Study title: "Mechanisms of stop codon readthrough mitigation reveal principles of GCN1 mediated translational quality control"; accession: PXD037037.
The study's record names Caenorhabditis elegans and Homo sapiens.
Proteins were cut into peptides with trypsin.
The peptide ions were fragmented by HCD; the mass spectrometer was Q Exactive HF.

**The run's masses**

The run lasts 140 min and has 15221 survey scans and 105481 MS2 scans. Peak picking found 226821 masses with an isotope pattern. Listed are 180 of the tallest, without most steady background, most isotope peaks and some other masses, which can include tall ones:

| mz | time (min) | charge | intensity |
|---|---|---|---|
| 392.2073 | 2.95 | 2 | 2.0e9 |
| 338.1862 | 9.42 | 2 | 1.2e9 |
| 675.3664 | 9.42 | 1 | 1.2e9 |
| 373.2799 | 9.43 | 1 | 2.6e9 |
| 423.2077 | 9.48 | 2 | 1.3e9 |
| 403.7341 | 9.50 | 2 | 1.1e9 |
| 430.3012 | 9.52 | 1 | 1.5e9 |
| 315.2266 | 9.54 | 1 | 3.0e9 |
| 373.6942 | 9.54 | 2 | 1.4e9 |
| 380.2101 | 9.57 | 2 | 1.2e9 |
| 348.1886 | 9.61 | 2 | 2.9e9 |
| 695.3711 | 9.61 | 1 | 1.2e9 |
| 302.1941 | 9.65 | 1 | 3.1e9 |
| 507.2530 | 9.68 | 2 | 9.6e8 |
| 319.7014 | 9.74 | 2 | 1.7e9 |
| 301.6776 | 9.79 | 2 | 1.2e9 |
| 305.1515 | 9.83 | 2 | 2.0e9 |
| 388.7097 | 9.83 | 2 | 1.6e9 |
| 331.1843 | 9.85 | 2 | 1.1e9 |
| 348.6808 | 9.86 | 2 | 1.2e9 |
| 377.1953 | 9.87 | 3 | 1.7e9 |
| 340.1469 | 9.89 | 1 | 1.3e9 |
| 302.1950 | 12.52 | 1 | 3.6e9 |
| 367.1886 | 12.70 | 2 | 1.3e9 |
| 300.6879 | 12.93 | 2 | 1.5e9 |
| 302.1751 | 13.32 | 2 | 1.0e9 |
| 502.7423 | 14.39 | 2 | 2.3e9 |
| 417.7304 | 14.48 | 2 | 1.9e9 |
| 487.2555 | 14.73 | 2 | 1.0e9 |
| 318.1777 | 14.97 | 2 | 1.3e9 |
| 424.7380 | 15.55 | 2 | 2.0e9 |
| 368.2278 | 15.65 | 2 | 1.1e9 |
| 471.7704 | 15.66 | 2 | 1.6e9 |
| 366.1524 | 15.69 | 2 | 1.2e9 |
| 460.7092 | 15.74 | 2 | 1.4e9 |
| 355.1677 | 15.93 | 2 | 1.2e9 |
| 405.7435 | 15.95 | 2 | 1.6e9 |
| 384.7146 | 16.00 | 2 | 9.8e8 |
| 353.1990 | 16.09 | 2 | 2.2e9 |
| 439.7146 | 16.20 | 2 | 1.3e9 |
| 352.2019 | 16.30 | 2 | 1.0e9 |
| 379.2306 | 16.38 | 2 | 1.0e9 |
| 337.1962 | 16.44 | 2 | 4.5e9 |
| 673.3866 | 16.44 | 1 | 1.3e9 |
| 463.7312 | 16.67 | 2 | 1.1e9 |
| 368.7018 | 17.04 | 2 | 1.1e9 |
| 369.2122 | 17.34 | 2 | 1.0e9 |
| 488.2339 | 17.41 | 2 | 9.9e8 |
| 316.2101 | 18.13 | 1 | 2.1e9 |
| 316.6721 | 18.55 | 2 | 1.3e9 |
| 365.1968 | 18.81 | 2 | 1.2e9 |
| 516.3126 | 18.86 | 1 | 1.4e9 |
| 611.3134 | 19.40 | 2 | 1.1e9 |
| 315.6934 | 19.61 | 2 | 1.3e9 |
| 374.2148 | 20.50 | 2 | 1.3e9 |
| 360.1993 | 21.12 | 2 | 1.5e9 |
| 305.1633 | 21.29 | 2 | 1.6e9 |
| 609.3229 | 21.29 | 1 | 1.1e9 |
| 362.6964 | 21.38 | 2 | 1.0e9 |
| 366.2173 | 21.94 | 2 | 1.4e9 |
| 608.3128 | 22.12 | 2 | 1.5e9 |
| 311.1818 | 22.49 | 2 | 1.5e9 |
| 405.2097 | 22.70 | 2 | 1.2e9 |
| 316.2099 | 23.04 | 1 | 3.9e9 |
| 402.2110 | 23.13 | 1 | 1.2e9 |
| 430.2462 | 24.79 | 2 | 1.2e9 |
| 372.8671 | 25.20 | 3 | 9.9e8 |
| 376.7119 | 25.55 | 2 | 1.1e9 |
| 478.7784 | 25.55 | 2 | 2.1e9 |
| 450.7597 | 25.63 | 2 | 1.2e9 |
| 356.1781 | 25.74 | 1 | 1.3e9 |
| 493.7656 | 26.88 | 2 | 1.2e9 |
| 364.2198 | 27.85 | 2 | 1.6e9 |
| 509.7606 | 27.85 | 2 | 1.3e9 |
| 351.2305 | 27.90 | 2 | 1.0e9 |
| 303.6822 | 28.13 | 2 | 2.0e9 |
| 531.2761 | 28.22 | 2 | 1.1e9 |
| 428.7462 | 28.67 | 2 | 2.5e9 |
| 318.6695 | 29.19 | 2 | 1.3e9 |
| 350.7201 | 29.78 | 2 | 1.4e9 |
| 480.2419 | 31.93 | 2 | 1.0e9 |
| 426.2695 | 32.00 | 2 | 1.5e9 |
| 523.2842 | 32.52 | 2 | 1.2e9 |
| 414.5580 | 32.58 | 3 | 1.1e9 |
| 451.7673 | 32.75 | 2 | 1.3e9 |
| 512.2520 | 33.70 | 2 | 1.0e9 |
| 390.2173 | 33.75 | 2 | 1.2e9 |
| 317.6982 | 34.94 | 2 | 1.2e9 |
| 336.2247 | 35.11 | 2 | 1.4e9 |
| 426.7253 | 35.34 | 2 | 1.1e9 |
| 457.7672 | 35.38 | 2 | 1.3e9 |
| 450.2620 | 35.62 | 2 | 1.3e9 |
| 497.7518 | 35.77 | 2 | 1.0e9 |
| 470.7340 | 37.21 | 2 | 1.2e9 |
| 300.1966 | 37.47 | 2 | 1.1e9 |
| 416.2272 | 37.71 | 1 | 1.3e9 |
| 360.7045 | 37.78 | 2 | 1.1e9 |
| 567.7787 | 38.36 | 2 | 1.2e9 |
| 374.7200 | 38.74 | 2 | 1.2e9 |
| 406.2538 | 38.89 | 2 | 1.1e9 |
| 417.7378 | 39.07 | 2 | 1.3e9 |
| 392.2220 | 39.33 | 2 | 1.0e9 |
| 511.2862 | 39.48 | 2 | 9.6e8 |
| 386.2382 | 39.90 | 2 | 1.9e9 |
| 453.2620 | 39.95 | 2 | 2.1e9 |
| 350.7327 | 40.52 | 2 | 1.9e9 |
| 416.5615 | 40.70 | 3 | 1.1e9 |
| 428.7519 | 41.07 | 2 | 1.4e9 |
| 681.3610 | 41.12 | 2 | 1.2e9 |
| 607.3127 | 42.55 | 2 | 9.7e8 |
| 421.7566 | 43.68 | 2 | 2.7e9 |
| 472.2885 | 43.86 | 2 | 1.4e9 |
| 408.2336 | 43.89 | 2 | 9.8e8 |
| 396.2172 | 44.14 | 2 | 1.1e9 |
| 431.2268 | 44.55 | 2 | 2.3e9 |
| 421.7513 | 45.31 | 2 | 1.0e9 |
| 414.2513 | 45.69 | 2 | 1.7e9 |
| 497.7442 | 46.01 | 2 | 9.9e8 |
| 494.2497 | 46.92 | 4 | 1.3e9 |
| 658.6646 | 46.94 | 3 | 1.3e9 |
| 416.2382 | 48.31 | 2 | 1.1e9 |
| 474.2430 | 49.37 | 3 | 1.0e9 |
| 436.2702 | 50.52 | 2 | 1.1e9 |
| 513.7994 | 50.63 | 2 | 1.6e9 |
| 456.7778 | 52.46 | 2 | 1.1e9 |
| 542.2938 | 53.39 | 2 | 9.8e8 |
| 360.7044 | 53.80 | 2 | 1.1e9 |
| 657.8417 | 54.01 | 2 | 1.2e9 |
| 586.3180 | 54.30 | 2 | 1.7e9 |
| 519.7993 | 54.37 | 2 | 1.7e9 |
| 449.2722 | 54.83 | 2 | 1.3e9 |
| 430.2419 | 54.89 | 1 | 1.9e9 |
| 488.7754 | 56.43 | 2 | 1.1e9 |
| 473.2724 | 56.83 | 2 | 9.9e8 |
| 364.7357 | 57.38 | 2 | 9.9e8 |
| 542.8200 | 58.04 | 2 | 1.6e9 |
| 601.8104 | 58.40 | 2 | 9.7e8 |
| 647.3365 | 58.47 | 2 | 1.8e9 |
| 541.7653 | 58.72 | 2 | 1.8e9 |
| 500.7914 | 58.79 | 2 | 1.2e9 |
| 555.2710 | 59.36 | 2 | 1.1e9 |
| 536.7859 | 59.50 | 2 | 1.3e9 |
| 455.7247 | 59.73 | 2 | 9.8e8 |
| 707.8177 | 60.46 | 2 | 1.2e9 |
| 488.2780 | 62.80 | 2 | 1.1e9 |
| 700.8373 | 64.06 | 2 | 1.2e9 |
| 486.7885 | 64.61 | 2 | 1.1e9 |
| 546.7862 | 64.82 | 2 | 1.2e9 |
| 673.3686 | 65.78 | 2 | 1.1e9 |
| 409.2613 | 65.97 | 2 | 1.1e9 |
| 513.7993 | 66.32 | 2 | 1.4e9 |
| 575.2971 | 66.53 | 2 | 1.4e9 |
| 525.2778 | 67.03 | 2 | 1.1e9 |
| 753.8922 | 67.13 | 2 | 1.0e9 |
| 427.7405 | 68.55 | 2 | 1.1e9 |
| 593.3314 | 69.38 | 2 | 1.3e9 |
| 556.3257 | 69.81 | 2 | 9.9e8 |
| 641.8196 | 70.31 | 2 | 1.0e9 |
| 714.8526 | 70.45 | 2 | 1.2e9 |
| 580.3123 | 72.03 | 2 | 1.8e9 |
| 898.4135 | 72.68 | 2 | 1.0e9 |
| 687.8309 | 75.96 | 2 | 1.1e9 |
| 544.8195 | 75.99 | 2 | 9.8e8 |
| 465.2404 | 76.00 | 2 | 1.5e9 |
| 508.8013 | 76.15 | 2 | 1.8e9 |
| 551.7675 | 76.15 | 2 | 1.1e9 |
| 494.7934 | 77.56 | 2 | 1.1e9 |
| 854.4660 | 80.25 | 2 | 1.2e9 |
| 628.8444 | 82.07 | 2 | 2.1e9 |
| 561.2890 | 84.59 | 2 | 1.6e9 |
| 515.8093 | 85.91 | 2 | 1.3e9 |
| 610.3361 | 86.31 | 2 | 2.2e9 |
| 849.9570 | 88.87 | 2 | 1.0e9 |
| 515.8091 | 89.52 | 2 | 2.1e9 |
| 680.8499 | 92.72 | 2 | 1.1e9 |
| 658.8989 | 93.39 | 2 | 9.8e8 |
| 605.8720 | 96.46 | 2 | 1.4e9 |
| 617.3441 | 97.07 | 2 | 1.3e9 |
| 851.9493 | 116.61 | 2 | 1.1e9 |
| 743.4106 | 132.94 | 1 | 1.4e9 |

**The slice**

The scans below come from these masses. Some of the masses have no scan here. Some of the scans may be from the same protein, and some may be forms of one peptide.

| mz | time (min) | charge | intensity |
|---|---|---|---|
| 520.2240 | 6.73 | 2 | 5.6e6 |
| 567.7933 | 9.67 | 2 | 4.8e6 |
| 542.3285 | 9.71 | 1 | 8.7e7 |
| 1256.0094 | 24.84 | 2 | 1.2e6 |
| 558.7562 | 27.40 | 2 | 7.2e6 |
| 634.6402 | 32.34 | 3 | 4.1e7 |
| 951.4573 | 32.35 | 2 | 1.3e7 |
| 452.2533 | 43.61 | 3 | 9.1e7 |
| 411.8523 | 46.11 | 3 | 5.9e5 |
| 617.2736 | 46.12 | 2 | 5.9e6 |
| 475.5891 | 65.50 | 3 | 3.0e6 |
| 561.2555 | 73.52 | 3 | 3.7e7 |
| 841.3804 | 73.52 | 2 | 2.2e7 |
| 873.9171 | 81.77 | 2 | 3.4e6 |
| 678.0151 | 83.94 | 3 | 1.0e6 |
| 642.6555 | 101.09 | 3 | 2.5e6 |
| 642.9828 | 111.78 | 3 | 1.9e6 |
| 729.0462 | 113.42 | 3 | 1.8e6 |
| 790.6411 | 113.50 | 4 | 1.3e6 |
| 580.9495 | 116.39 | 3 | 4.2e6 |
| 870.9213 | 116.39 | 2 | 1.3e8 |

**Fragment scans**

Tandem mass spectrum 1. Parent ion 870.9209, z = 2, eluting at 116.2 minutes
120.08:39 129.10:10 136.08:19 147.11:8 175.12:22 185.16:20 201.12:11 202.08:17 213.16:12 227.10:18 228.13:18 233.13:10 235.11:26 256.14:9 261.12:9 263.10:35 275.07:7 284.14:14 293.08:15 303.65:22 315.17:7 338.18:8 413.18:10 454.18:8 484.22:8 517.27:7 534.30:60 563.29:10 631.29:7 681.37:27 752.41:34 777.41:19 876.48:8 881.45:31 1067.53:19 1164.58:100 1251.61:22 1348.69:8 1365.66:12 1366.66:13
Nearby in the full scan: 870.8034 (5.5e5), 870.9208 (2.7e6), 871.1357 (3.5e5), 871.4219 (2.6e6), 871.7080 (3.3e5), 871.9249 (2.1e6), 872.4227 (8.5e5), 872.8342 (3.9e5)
Assignments: 120.08 [immonium F], 136.08 [immonium Y], 175.12 [y1], 202.08 [NS internal], 228.13 [LN internal], 235.11 [a2], 256.14 [PW-CO internal], 263.10 [b2], 284.14 [PW internal], 315.17 [LNS internal], 338.18 [y2], 413.18 [PWE internal], 484.22 [PWEA internal], 517.27 [y4-NH3], 534.30 [y4], 631.29 [PWEAF internal], 681.37 [y5], 752.41 [y6], 881.45 [y7], 1067.53 [y8], 1164.58 [y9], 1251.61 [y10], 1365.66 [y11], 1366.66 [y11 13C]
Top candidate: FDLNSPWEAFPVYR (0.99)
From: NADH dehydrogenase [ubiquinone] iron-sulfur protein 3, mitochondrial (NDUFS3, O75489, Homo sapiens)

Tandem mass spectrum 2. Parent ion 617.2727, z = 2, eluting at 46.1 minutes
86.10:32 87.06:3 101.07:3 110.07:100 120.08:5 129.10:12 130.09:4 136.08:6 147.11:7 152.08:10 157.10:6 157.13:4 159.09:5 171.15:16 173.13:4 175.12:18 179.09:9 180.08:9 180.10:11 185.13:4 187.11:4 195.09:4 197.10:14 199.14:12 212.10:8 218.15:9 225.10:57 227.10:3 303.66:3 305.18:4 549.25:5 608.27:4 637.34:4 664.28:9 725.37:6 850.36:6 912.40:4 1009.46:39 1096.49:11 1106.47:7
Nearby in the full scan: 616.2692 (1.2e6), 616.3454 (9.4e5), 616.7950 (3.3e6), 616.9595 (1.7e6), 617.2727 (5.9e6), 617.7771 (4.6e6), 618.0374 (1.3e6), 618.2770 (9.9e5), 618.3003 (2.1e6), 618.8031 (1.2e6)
Assignments: 86.10 [immonium L/I], 110.07 [immonium H], 136.08 [immonium Y], 159.09 [immonium W], 175.12 [y1], 197.10 [a2], 225.10 [b2], 608.27 [p-H2O++], 637.34 [y4], 912.40 [y6], 1009.46 [y7], 1096.49 [y8]
Top candidate: HSPN(+0.98)C(+57.02)WYLR (0.98)
From: Small ribosomal subunit protein mS27 (MRPS27, Q92552, Homo sapiens)

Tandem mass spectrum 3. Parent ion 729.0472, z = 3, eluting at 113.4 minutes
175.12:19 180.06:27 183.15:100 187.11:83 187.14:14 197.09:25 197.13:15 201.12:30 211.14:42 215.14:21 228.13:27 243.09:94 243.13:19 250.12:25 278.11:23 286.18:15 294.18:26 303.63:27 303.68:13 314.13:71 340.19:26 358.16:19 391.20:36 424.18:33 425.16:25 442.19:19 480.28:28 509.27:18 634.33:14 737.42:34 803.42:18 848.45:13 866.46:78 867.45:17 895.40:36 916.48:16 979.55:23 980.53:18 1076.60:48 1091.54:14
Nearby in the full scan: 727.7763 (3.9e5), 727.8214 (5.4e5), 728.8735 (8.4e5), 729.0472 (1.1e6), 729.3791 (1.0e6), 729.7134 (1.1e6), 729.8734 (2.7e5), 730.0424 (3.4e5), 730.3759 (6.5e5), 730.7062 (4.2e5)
Assignments: 197.13 [y3++], 286.18 [b2], 294.18 [y2], 340.19 [PIE internal], 358.16 [DEL internal], 480.28 [y4], 737.42 [y7], 848.45 [y8-H2O], 866.46 [y8], 895.40 [b7], 979.55 [y9], 1076.60 [y10], 1091.54 [b9-H2O]
Top candidate: VK(+58.01)TYTDELTPIESAVSVFK (0.70); none of these (0.30)
From: NADH dehydrogenase [ubiquinone] iron-sulfur protein 3, mitochondrial (NDUFS3, O75489, Homo sapiens), if the peptide is right

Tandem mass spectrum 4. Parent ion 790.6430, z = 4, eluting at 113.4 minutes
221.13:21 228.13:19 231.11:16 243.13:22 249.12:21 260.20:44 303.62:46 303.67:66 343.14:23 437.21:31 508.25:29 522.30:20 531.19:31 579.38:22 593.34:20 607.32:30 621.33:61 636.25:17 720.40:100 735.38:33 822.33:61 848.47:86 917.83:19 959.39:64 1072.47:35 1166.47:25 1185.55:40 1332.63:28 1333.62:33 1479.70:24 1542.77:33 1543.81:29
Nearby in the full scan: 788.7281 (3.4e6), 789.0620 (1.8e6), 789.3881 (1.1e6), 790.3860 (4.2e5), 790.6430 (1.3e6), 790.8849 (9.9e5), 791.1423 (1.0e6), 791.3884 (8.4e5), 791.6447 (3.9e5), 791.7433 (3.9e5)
Assignments: 221.13 [TF-CO internal], 228.13 [VQ internal], 231.11 [TF-H2O internal], 243.13 [b2], 249.12 [TF internal], 437.21 [b4], 593.34 [a6], 621.33 [b6], 720.40 [b7], 822.33 [y7], 848.47 [b8], 959.39 [y8], 1072.47 [y9], 1185.55 [y10], 1332.63 [y11], 1333.62 [y11 13C], 1479.70 [y12]
Top candidate: IEGHLAVQPTFTEGSLFFLLHGEEC(+57.02)AQ(+0.98)K (0.80); none of these (0.20)
From: Armadillo repeat-containing protein 10 (ARMC10, Q8N2F6, Homo sapiens), if the peptide is right

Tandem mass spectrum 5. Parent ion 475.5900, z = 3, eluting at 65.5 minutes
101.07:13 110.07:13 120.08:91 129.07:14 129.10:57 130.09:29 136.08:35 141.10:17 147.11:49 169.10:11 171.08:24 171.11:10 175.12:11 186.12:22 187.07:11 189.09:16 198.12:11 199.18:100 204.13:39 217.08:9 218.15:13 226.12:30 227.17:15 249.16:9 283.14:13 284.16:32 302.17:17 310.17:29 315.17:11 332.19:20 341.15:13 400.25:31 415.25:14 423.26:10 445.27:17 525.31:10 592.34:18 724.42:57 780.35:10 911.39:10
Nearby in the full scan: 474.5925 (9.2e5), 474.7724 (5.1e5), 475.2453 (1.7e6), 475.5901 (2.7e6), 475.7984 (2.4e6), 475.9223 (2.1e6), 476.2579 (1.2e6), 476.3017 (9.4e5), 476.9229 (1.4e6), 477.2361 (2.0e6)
Assignments: 101.07 [immonium Q], 120.08 [immonium F], 129.10 [y1-H2O], 130.09 [y1-NH3], 147.11 [y1], 189.09 [a2], 217.08 [b2], 218.15 [y2], 315.17 [y3-NH3], 332.19 [y3], 445.27 [y4], 592.34 [y5]
Top candidate: TDGK(+57.02)VFQFLNAK (0.40); none of these (0.60)
From: Large ribosomal subunit protein eL24 (RPL24, P83731, Homo sapiens), if the peptide is right

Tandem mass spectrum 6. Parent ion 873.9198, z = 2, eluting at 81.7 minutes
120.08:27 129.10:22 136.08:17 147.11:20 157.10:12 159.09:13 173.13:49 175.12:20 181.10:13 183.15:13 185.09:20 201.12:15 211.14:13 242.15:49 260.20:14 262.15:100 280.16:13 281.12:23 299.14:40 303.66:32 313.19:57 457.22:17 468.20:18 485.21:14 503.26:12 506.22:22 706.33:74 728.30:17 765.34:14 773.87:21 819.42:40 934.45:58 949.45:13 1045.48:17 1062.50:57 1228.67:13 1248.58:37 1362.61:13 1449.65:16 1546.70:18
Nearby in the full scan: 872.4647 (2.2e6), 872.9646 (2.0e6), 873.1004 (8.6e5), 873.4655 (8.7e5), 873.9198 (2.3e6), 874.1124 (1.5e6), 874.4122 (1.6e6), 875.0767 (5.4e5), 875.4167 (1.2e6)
Assignments: 157.10 [PS-CO internal], 159.09 [immonium W], 173.13 [a2], 175.12 [y1], 183.15 [LP-CO internal], 185.09 [PS internal], 201.12 [b2], 211.14 [LP internal], 262.15 [y2], 280.16 [b3-H2O], 281.12 [PSN-H2O internal], 299.14 [PSN internal], 485.21 [PSNW internal], 506.22 [y4], 706.33 [y6], 728.30 [PSNWQD internal], 765.34 [y13-NH3++], 773.87 [y13++], 819.42 [y7], 934.45 [y8], 1045.48 [y9-NH3], 1062.50 [y9], 1248.58 [y10], 1362.61 [y11], 1449.65 [y12], 1546.70 [y13]
Top candidate: SLPSNWQDISLEDSR (0.99)
From: Large ribosomal subunit protein mL50 (MRPL50, Q8N5N7, Homo sapiens)

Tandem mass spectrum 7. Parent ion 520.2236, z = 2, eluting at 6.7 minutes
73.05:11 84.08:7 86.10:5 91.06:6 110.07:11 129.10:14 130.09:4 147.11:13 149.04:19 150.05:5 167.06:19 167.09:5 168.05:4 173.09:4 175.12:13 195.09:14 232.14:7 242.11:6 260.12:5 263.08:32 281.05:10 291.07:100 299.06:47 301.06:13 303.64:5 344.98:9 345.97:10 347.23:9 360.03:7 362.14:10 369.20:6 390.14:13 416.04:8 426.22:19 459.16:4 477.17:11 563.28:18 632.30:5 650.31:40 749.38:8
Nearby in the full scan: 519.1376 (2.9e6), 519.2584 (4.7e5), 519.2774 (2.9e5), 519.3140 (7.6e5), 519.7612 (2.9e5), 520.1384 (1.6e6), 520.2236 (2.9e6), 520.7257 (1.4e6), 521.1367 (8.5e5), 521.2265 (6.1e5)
Assignments: no ion series assigned
Top candidate: unidentified

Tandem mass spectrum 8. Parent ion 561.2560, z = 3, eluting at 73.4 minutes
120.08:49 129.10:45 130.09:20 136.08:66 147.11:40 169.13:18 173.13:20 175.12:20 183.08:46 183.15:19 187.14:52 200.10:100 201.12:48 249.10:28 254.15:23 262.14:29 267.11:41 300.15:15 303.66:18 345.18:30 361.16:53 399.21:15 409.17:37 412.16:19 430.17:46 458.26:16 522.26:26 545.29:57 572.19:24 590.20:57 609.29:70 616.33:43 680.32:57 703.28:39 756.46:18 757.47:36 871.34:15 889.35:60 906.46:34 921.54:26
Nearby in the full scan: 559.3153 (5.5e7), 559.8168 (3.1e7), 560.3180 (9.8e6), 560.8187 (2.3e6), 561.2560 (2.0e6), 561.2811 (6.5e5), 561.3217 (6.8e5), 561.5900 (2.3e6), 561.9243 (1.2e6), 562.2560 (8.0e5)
Assignments: 129.10 [y1-H2O], 130.09 [y1-NH3], 136.08 [immonium Y], 147.11 [y1], 173.13 [SL-CO internal], 201.12 [SL internal], 249.10 [b2-H2O], 262.14 [y2], 267.11 [b2], 300.15 [LAD internal], 345.18 [y3-CH4SO], 409.17 [y3], 412.16 [b3-H2O], 430.17 [b3], 458.26 [y4-CH4SO], 522.26 [y4], 545.29 [y5-CH4SO], 572.19 [b4-H2O], 590.20 [b4], 609.29 [y5], 616.33 [y6-CH4SO], 680.32 [y6], 703.28 [b5], 871.34 [b7-H2O], 889.35 [b7]
Top candidate: EHYC(+57.02)LADLASLM(+15.99)DK (0.99)
From: Small ribosomal subunit protein mS27 (MRPS27, Q92552, Homo sapiens)

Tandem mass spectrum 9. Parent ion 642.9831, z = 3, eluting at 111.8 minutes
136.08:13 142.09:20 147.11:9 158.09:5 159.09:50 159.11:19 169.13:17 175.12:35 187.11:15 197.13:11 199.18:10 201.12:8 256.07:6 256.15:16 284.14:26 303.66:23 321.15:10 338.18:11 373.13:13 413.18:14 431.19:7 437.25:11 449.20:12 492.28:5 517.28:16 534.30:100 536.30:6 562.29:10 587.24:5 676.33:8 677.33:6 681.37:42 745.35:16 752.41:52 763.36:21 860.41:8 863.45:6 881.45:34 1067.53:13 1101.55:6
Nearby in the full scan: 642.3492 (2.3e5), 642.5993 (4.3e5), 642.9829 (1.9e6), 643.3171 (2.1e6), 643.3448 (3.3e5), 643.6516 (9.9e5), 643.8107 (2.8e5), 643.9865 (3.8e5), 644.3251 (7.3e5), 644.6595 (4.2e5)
Against scan 1, this peptide measures about 186.10 Da heavier. Recurring here: scan 1's y1, y2, y4, y5, y6, y7 and y8. Moved by the same mass: scan 1's b2 to 449.20 (b3 here).
Assignments: 136.08 [immonium Y], 158.09 [y1-NH3], 159.09 [immonium W], 159.11 [a1], 169.13 [PV-CO internal], 175.12 [y1], 197.13 [PV internal], 256.15 [PW-CO internal], 284.14 [PW internal], 321.15 [y2-NH3], 338.18 [y2], 413.18 [PWE internal], 431.19 [b3-H2O], 437.25 [y3], 449.20 [b3], 517.28 [y4-NH3], 534.30 [y4], 562.29 [b4], 676.33 [b5], 681.37 [y5], 745.35 [b6-H2O], 752.41 [y6], 763.36 [b6], 860.41 [b7], 863.45 [y7-H2O], 881.45 [y7], 1067.53 [y8]
Top candidate: K(+58.01)FDLNSPWEAFPVYR (0.75); none of these (0.25)
From: NADH dehydrogenase [ubiquinone] iron-sulfur protein 3, mitochondrial (NDUFS3, O75489, Homo sapiens), if the peptide is right

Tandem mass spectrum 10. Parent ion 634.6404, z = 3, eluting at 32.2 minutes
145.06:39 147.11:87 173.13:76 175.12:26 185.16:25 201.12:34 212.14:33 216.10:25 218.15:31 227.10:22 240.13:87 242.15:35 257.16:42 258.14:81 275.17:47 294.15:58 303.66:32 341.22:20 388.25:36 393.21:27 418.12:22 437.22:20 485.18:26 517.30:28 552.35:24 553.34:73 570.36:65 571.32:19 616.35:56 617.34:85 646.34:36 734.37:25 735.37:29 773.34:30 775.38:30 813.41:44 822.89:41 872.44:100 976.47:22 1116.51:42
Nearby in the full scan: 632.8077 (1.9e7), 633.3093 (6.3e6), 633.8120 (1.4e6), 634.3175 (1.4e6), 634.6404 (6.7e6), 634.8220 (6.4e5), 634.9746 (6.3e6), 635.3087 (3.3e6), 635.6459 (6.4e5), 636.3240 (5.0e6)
Assignments: 145.06 [b2], 147.11 [y1], 240.13 [b3-H2O], 257.16 [y2-H2O], 258.14 [b3], 275.17 [y2], 388.25 [y3], 485.18 [EPEE internal], 517.30 [y4], 646.34 [y5], 775.38 [y6], 822.89 [y15++], 872.44 [y7], 1116.51 [y9]
Top candidate: GSLGSQGAKDEPEEELQK (0.99)
From: Treacle protein (TCOF1, Q13428, Homo sapiens)

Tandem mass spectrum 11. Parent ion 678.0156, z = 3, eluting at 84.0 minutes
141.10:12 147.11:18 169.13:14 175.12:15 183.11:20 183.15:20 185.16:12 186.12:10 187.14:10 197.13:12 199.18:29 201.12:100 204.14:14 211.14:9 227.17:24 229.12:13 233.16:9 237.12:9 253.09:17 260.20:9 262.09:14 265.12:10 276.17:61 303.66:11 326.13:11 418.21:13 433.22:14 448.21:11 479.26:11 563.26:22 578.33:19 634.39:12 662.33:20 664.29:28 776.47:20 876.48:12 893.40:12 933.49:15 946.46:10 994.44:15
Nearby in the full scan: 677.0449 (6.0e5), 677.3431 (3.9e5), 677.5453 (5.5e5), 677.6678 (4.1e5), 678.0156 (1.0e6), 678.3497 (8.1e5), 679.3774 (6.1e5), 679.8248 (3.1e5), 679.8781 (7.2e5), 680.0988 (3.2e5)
Assignments: 147.11 [y1], 169.13 [a2], 186.12 [y2-H2O], 197.13 [b2], 204.14 [y2], 276.17 [b3-H2O], 448.21 [b5-NH3], 479.26 [PPNGL internal], 563.26 [y5], 578.33 [b6], 662.33 [y6], 776.47 [b8], 876.48 [y8], 933.49 [y9]
Top candidate: VPPNGLVVYC(+57.02)GTIVTEEGK (0.99)
From: Eukaryotic peptide chain release factor subunit 1 (ETF1, P62495, Homo sapiens)

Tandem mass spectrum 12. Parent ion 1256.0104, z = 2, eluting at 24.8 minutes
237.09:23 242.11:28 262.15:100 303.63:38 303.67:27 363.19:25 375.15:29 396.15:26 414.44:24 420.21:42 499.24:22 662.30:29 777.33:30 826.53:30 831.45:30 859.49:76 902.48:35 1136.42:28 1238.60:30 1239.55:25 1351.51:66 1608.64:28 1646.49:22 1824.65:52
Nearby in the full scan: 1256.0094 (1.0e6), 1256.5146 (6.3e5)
Assignments: 363.19 [y3], 375.15 [TSAD internal], 420.21 [y4], 662.30 [y6], 777.33 [y7], 1136.42 [y10], 1351.51 [y12]
Top candidate: ALTSADGASEEQSQN(+0.98)DEDNQGSEK (0.80); none of these (0.20)
From: Small ribosomal subunit protein mS27 (MRPS27, Q92552, Homo sapiens), if the peptide is right

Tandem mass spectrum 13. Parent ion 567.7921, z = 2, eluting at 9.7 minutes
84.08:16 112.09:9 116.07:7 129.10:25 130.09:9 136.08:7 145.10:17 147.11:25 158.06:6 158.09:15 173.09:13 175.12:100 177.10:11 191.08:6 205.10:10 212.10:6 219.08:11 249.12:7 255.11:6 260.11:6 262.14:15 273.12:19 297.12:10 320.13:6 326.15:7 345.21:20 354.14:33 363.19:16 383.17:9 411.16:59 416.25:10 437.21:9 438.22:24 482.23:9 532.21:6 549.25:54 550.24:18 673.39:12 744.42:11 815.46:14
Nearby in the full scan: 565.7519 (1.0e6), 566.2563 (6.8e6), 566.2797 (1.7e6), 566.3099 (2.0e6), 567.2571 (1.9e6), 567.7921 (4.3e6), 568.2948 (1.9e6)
Assignments: 84.08 [immonium K-NH3], 129.10 [y1-H2O], 130.09 [y1-NH3], 145.10 [a2], 147.11 [y1], 173.09 [b2], 320.13 [b3], 345.21 [y3], 416.25 [y4], 673.39 [y6], 744.42 [y7], 815.46 [y8]
Top candidate: TAM(+15.99)AAAK(+58.01)APTK (0.75); none of these (0.25)
From: Large ribosomal subunit protein eL24 (RPL24, P83731, Homo sapiens), if the peptide is right

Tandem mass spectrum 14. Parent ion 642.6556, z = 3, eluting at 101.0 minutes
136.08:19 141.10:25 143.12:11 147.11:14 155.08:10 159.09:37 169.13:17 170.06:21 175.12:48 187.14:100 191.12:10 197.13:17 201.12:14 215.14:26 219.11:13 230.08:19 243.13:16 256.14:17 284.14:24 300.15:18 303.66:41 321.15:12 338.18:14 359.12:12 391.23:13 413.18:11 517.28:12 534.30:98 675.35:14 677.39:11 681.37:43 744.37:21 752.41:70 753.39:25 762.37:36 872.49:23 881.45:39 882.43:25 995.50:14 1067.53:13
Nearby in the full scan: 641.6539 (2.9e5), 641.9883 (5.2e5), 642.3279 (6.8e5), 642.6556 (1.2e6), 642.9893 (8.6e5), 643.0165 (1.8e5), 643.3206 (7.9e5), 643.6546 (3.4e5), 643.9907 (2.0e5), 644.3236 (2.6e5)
Relative to scan 1, this peptide measures about 185.12 Da heavier. Recurring here: scan 1's y1, y2, y4, y5, y6, y7 and y8.
Assignments: 136.08 [immonium Y], 159.09 [immonium W], 169.13 [PV-CO internal], 175.12 [y1], 191.12 [AF-CO internal], 197.13 [PV internal], 219.11 [AF internal], 256.14 [PW-CO internal], 284.14 [PW internal], 321.15 [y2-NH3], 338.18 [y2], 413.18 [PWE internal], 517.28 [y4-NH3], 534.30 [y4], 675.35 [b5], 681.37 [y5], 744.37 [b6-H2O], 752.41 [y6], 762.37 [b6], 881.45 [y7], 1067.53 [y8]
Top candidate: K(+57.02)FDLNSPWEAFPVYR (0.60); (+57.02)-KFDLNSPWEAFPVYR (0.15); none of these (0.25)
From: NADH dehydrogenase [ubiquinone] iron-sulfur protein 3, mitochondrial (NDUFS3, O75489, Homo sapiens), if the peptide is right

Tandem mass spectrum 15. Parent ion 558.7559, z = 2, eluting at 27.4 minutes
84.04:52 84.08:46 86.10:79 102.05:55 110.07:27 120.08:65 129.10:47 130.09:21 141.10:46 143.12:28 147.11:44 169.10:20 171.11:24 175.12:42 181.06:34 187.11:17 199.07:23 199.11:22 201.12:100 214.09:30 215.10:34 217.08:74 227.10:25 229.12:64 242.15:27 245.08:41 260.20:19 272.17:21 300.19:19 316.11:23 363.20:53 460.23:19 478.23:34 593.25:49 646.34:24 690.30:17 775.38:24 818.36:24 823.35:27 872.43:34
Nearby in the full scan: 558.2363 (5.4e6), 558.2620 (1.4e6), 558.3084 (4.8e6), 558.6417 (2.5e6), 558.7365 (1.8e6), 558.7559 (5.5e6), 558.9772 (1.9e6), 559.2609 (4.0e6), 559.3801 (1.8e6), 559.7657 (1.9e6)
Relative to scan 10, this peptide measures about 785.40 Da lighter. Shared peaks include that scan's y1, y5, y6 and y7.
Assignments: 84.04 [immonium E-H2O], 84.08 [immonium K-NH3], 86.10 [immonium L/I], 102.05 [immonium E], 129.10 [y1-H2O], 130.09 [y1-NH3], 147.11 [y1], 217.08 [a2], 245.08 [b2], 646.34 [y5], 775.38 [y6], 872.43 [y7]
Top candidate: DEPEEELQK (0.98)
From: Treacle protein (TCOF1, Q13428, Homo sapiens)

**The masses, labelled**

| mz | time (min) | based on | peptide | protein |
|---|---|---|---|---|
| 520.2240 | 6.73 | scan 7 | no label | - |
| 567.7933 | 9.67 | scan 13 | TAM(+15.99)AAAK(+58.01)APTK (uncertain) | RPL24, if the peptide is right |
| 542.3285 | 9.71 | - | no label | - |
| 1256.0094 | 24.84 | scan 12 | ALTSADGASEEQSQN(+0.98)DEDNQGSEK (uncertain) | MRPS27, if the peptide is right |
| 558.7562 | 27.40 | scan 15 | DEPEEELQK | TCOF1 |
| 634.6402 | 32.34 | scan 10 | GSLGSQGAKDEPEEELQK | TCOF1 |
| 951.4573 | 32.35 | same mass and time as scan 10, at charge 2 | GSLGSQGAKDEPEEELQK | TCOF1 |
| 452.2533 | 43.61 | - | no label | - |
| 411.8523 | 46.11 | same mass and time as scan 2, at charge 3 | HSPN(+0.98)C(+57.02)WYLR | MRPS27 |
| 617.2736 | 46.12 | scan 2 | HSPN(+0.98)C(+57.02)WYLR | MRPS27 |
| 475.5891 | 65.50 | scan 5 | TDGK(+57.02)VFQFLNAK (only a guess) | RPL24, if the peptide is right |
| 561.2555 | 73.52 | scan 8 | EHYC(+57.02)LADLASLM(+15.99)DK | MRPS27 |
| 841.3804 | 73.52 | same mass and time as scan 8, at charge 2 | EHYC(+57.02)LADLASLM(+15.99)DK | MRPS27 |
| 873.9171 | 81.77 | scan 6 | SLPSNWQDISLEDSR | MRPL50 |
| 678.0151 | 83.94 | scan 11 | VPPNGLVVYC(+57.02)GTIVTEEGK | ETF1 |
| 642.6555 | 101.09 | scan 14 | K(+57.02)FDLNSPWEAFPVYR (uncertain) | NDUFS3, if the peptide is right |
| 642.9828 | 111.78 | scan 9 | K(+58.01)FDLNSPWEAFPVYR (uncertain) | NDUFS3, if the peptide is right |
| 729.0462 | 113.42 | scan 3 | VK(+58.01)TYTDELTPIESAVSVFK (uncertain) | NDUFS3, if the peptide is right |
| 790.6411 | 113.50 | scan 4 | IEGHLAVQPTFTEGSLFFLLHGEEC(+57.02)AQ(+0.98)K (uncertain) | ARMC10, if the peptide is right |
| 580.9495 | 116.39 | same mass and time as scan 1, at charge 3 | FDLNSPWEAFPVYR | NDUFS3 |
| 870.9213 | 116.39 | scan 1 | FDLNSPWEAFPVYR | NDUFS3 |

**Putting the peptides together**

- Scans 2 and 8: 2 peptides of Small ribosomal subunit protein mS27 (MRPS27, Q92552, Homo sapiens). These scans cover residues 46-59 and 97-105 of its 414 residues. Scan 12 may belong here too.
- Scans 10 and 15: 2 peptides of Treacle protein (TCOF1, Q13428, Homo sapiens). These scans cover residues 1406-1423 of its 1488 residues.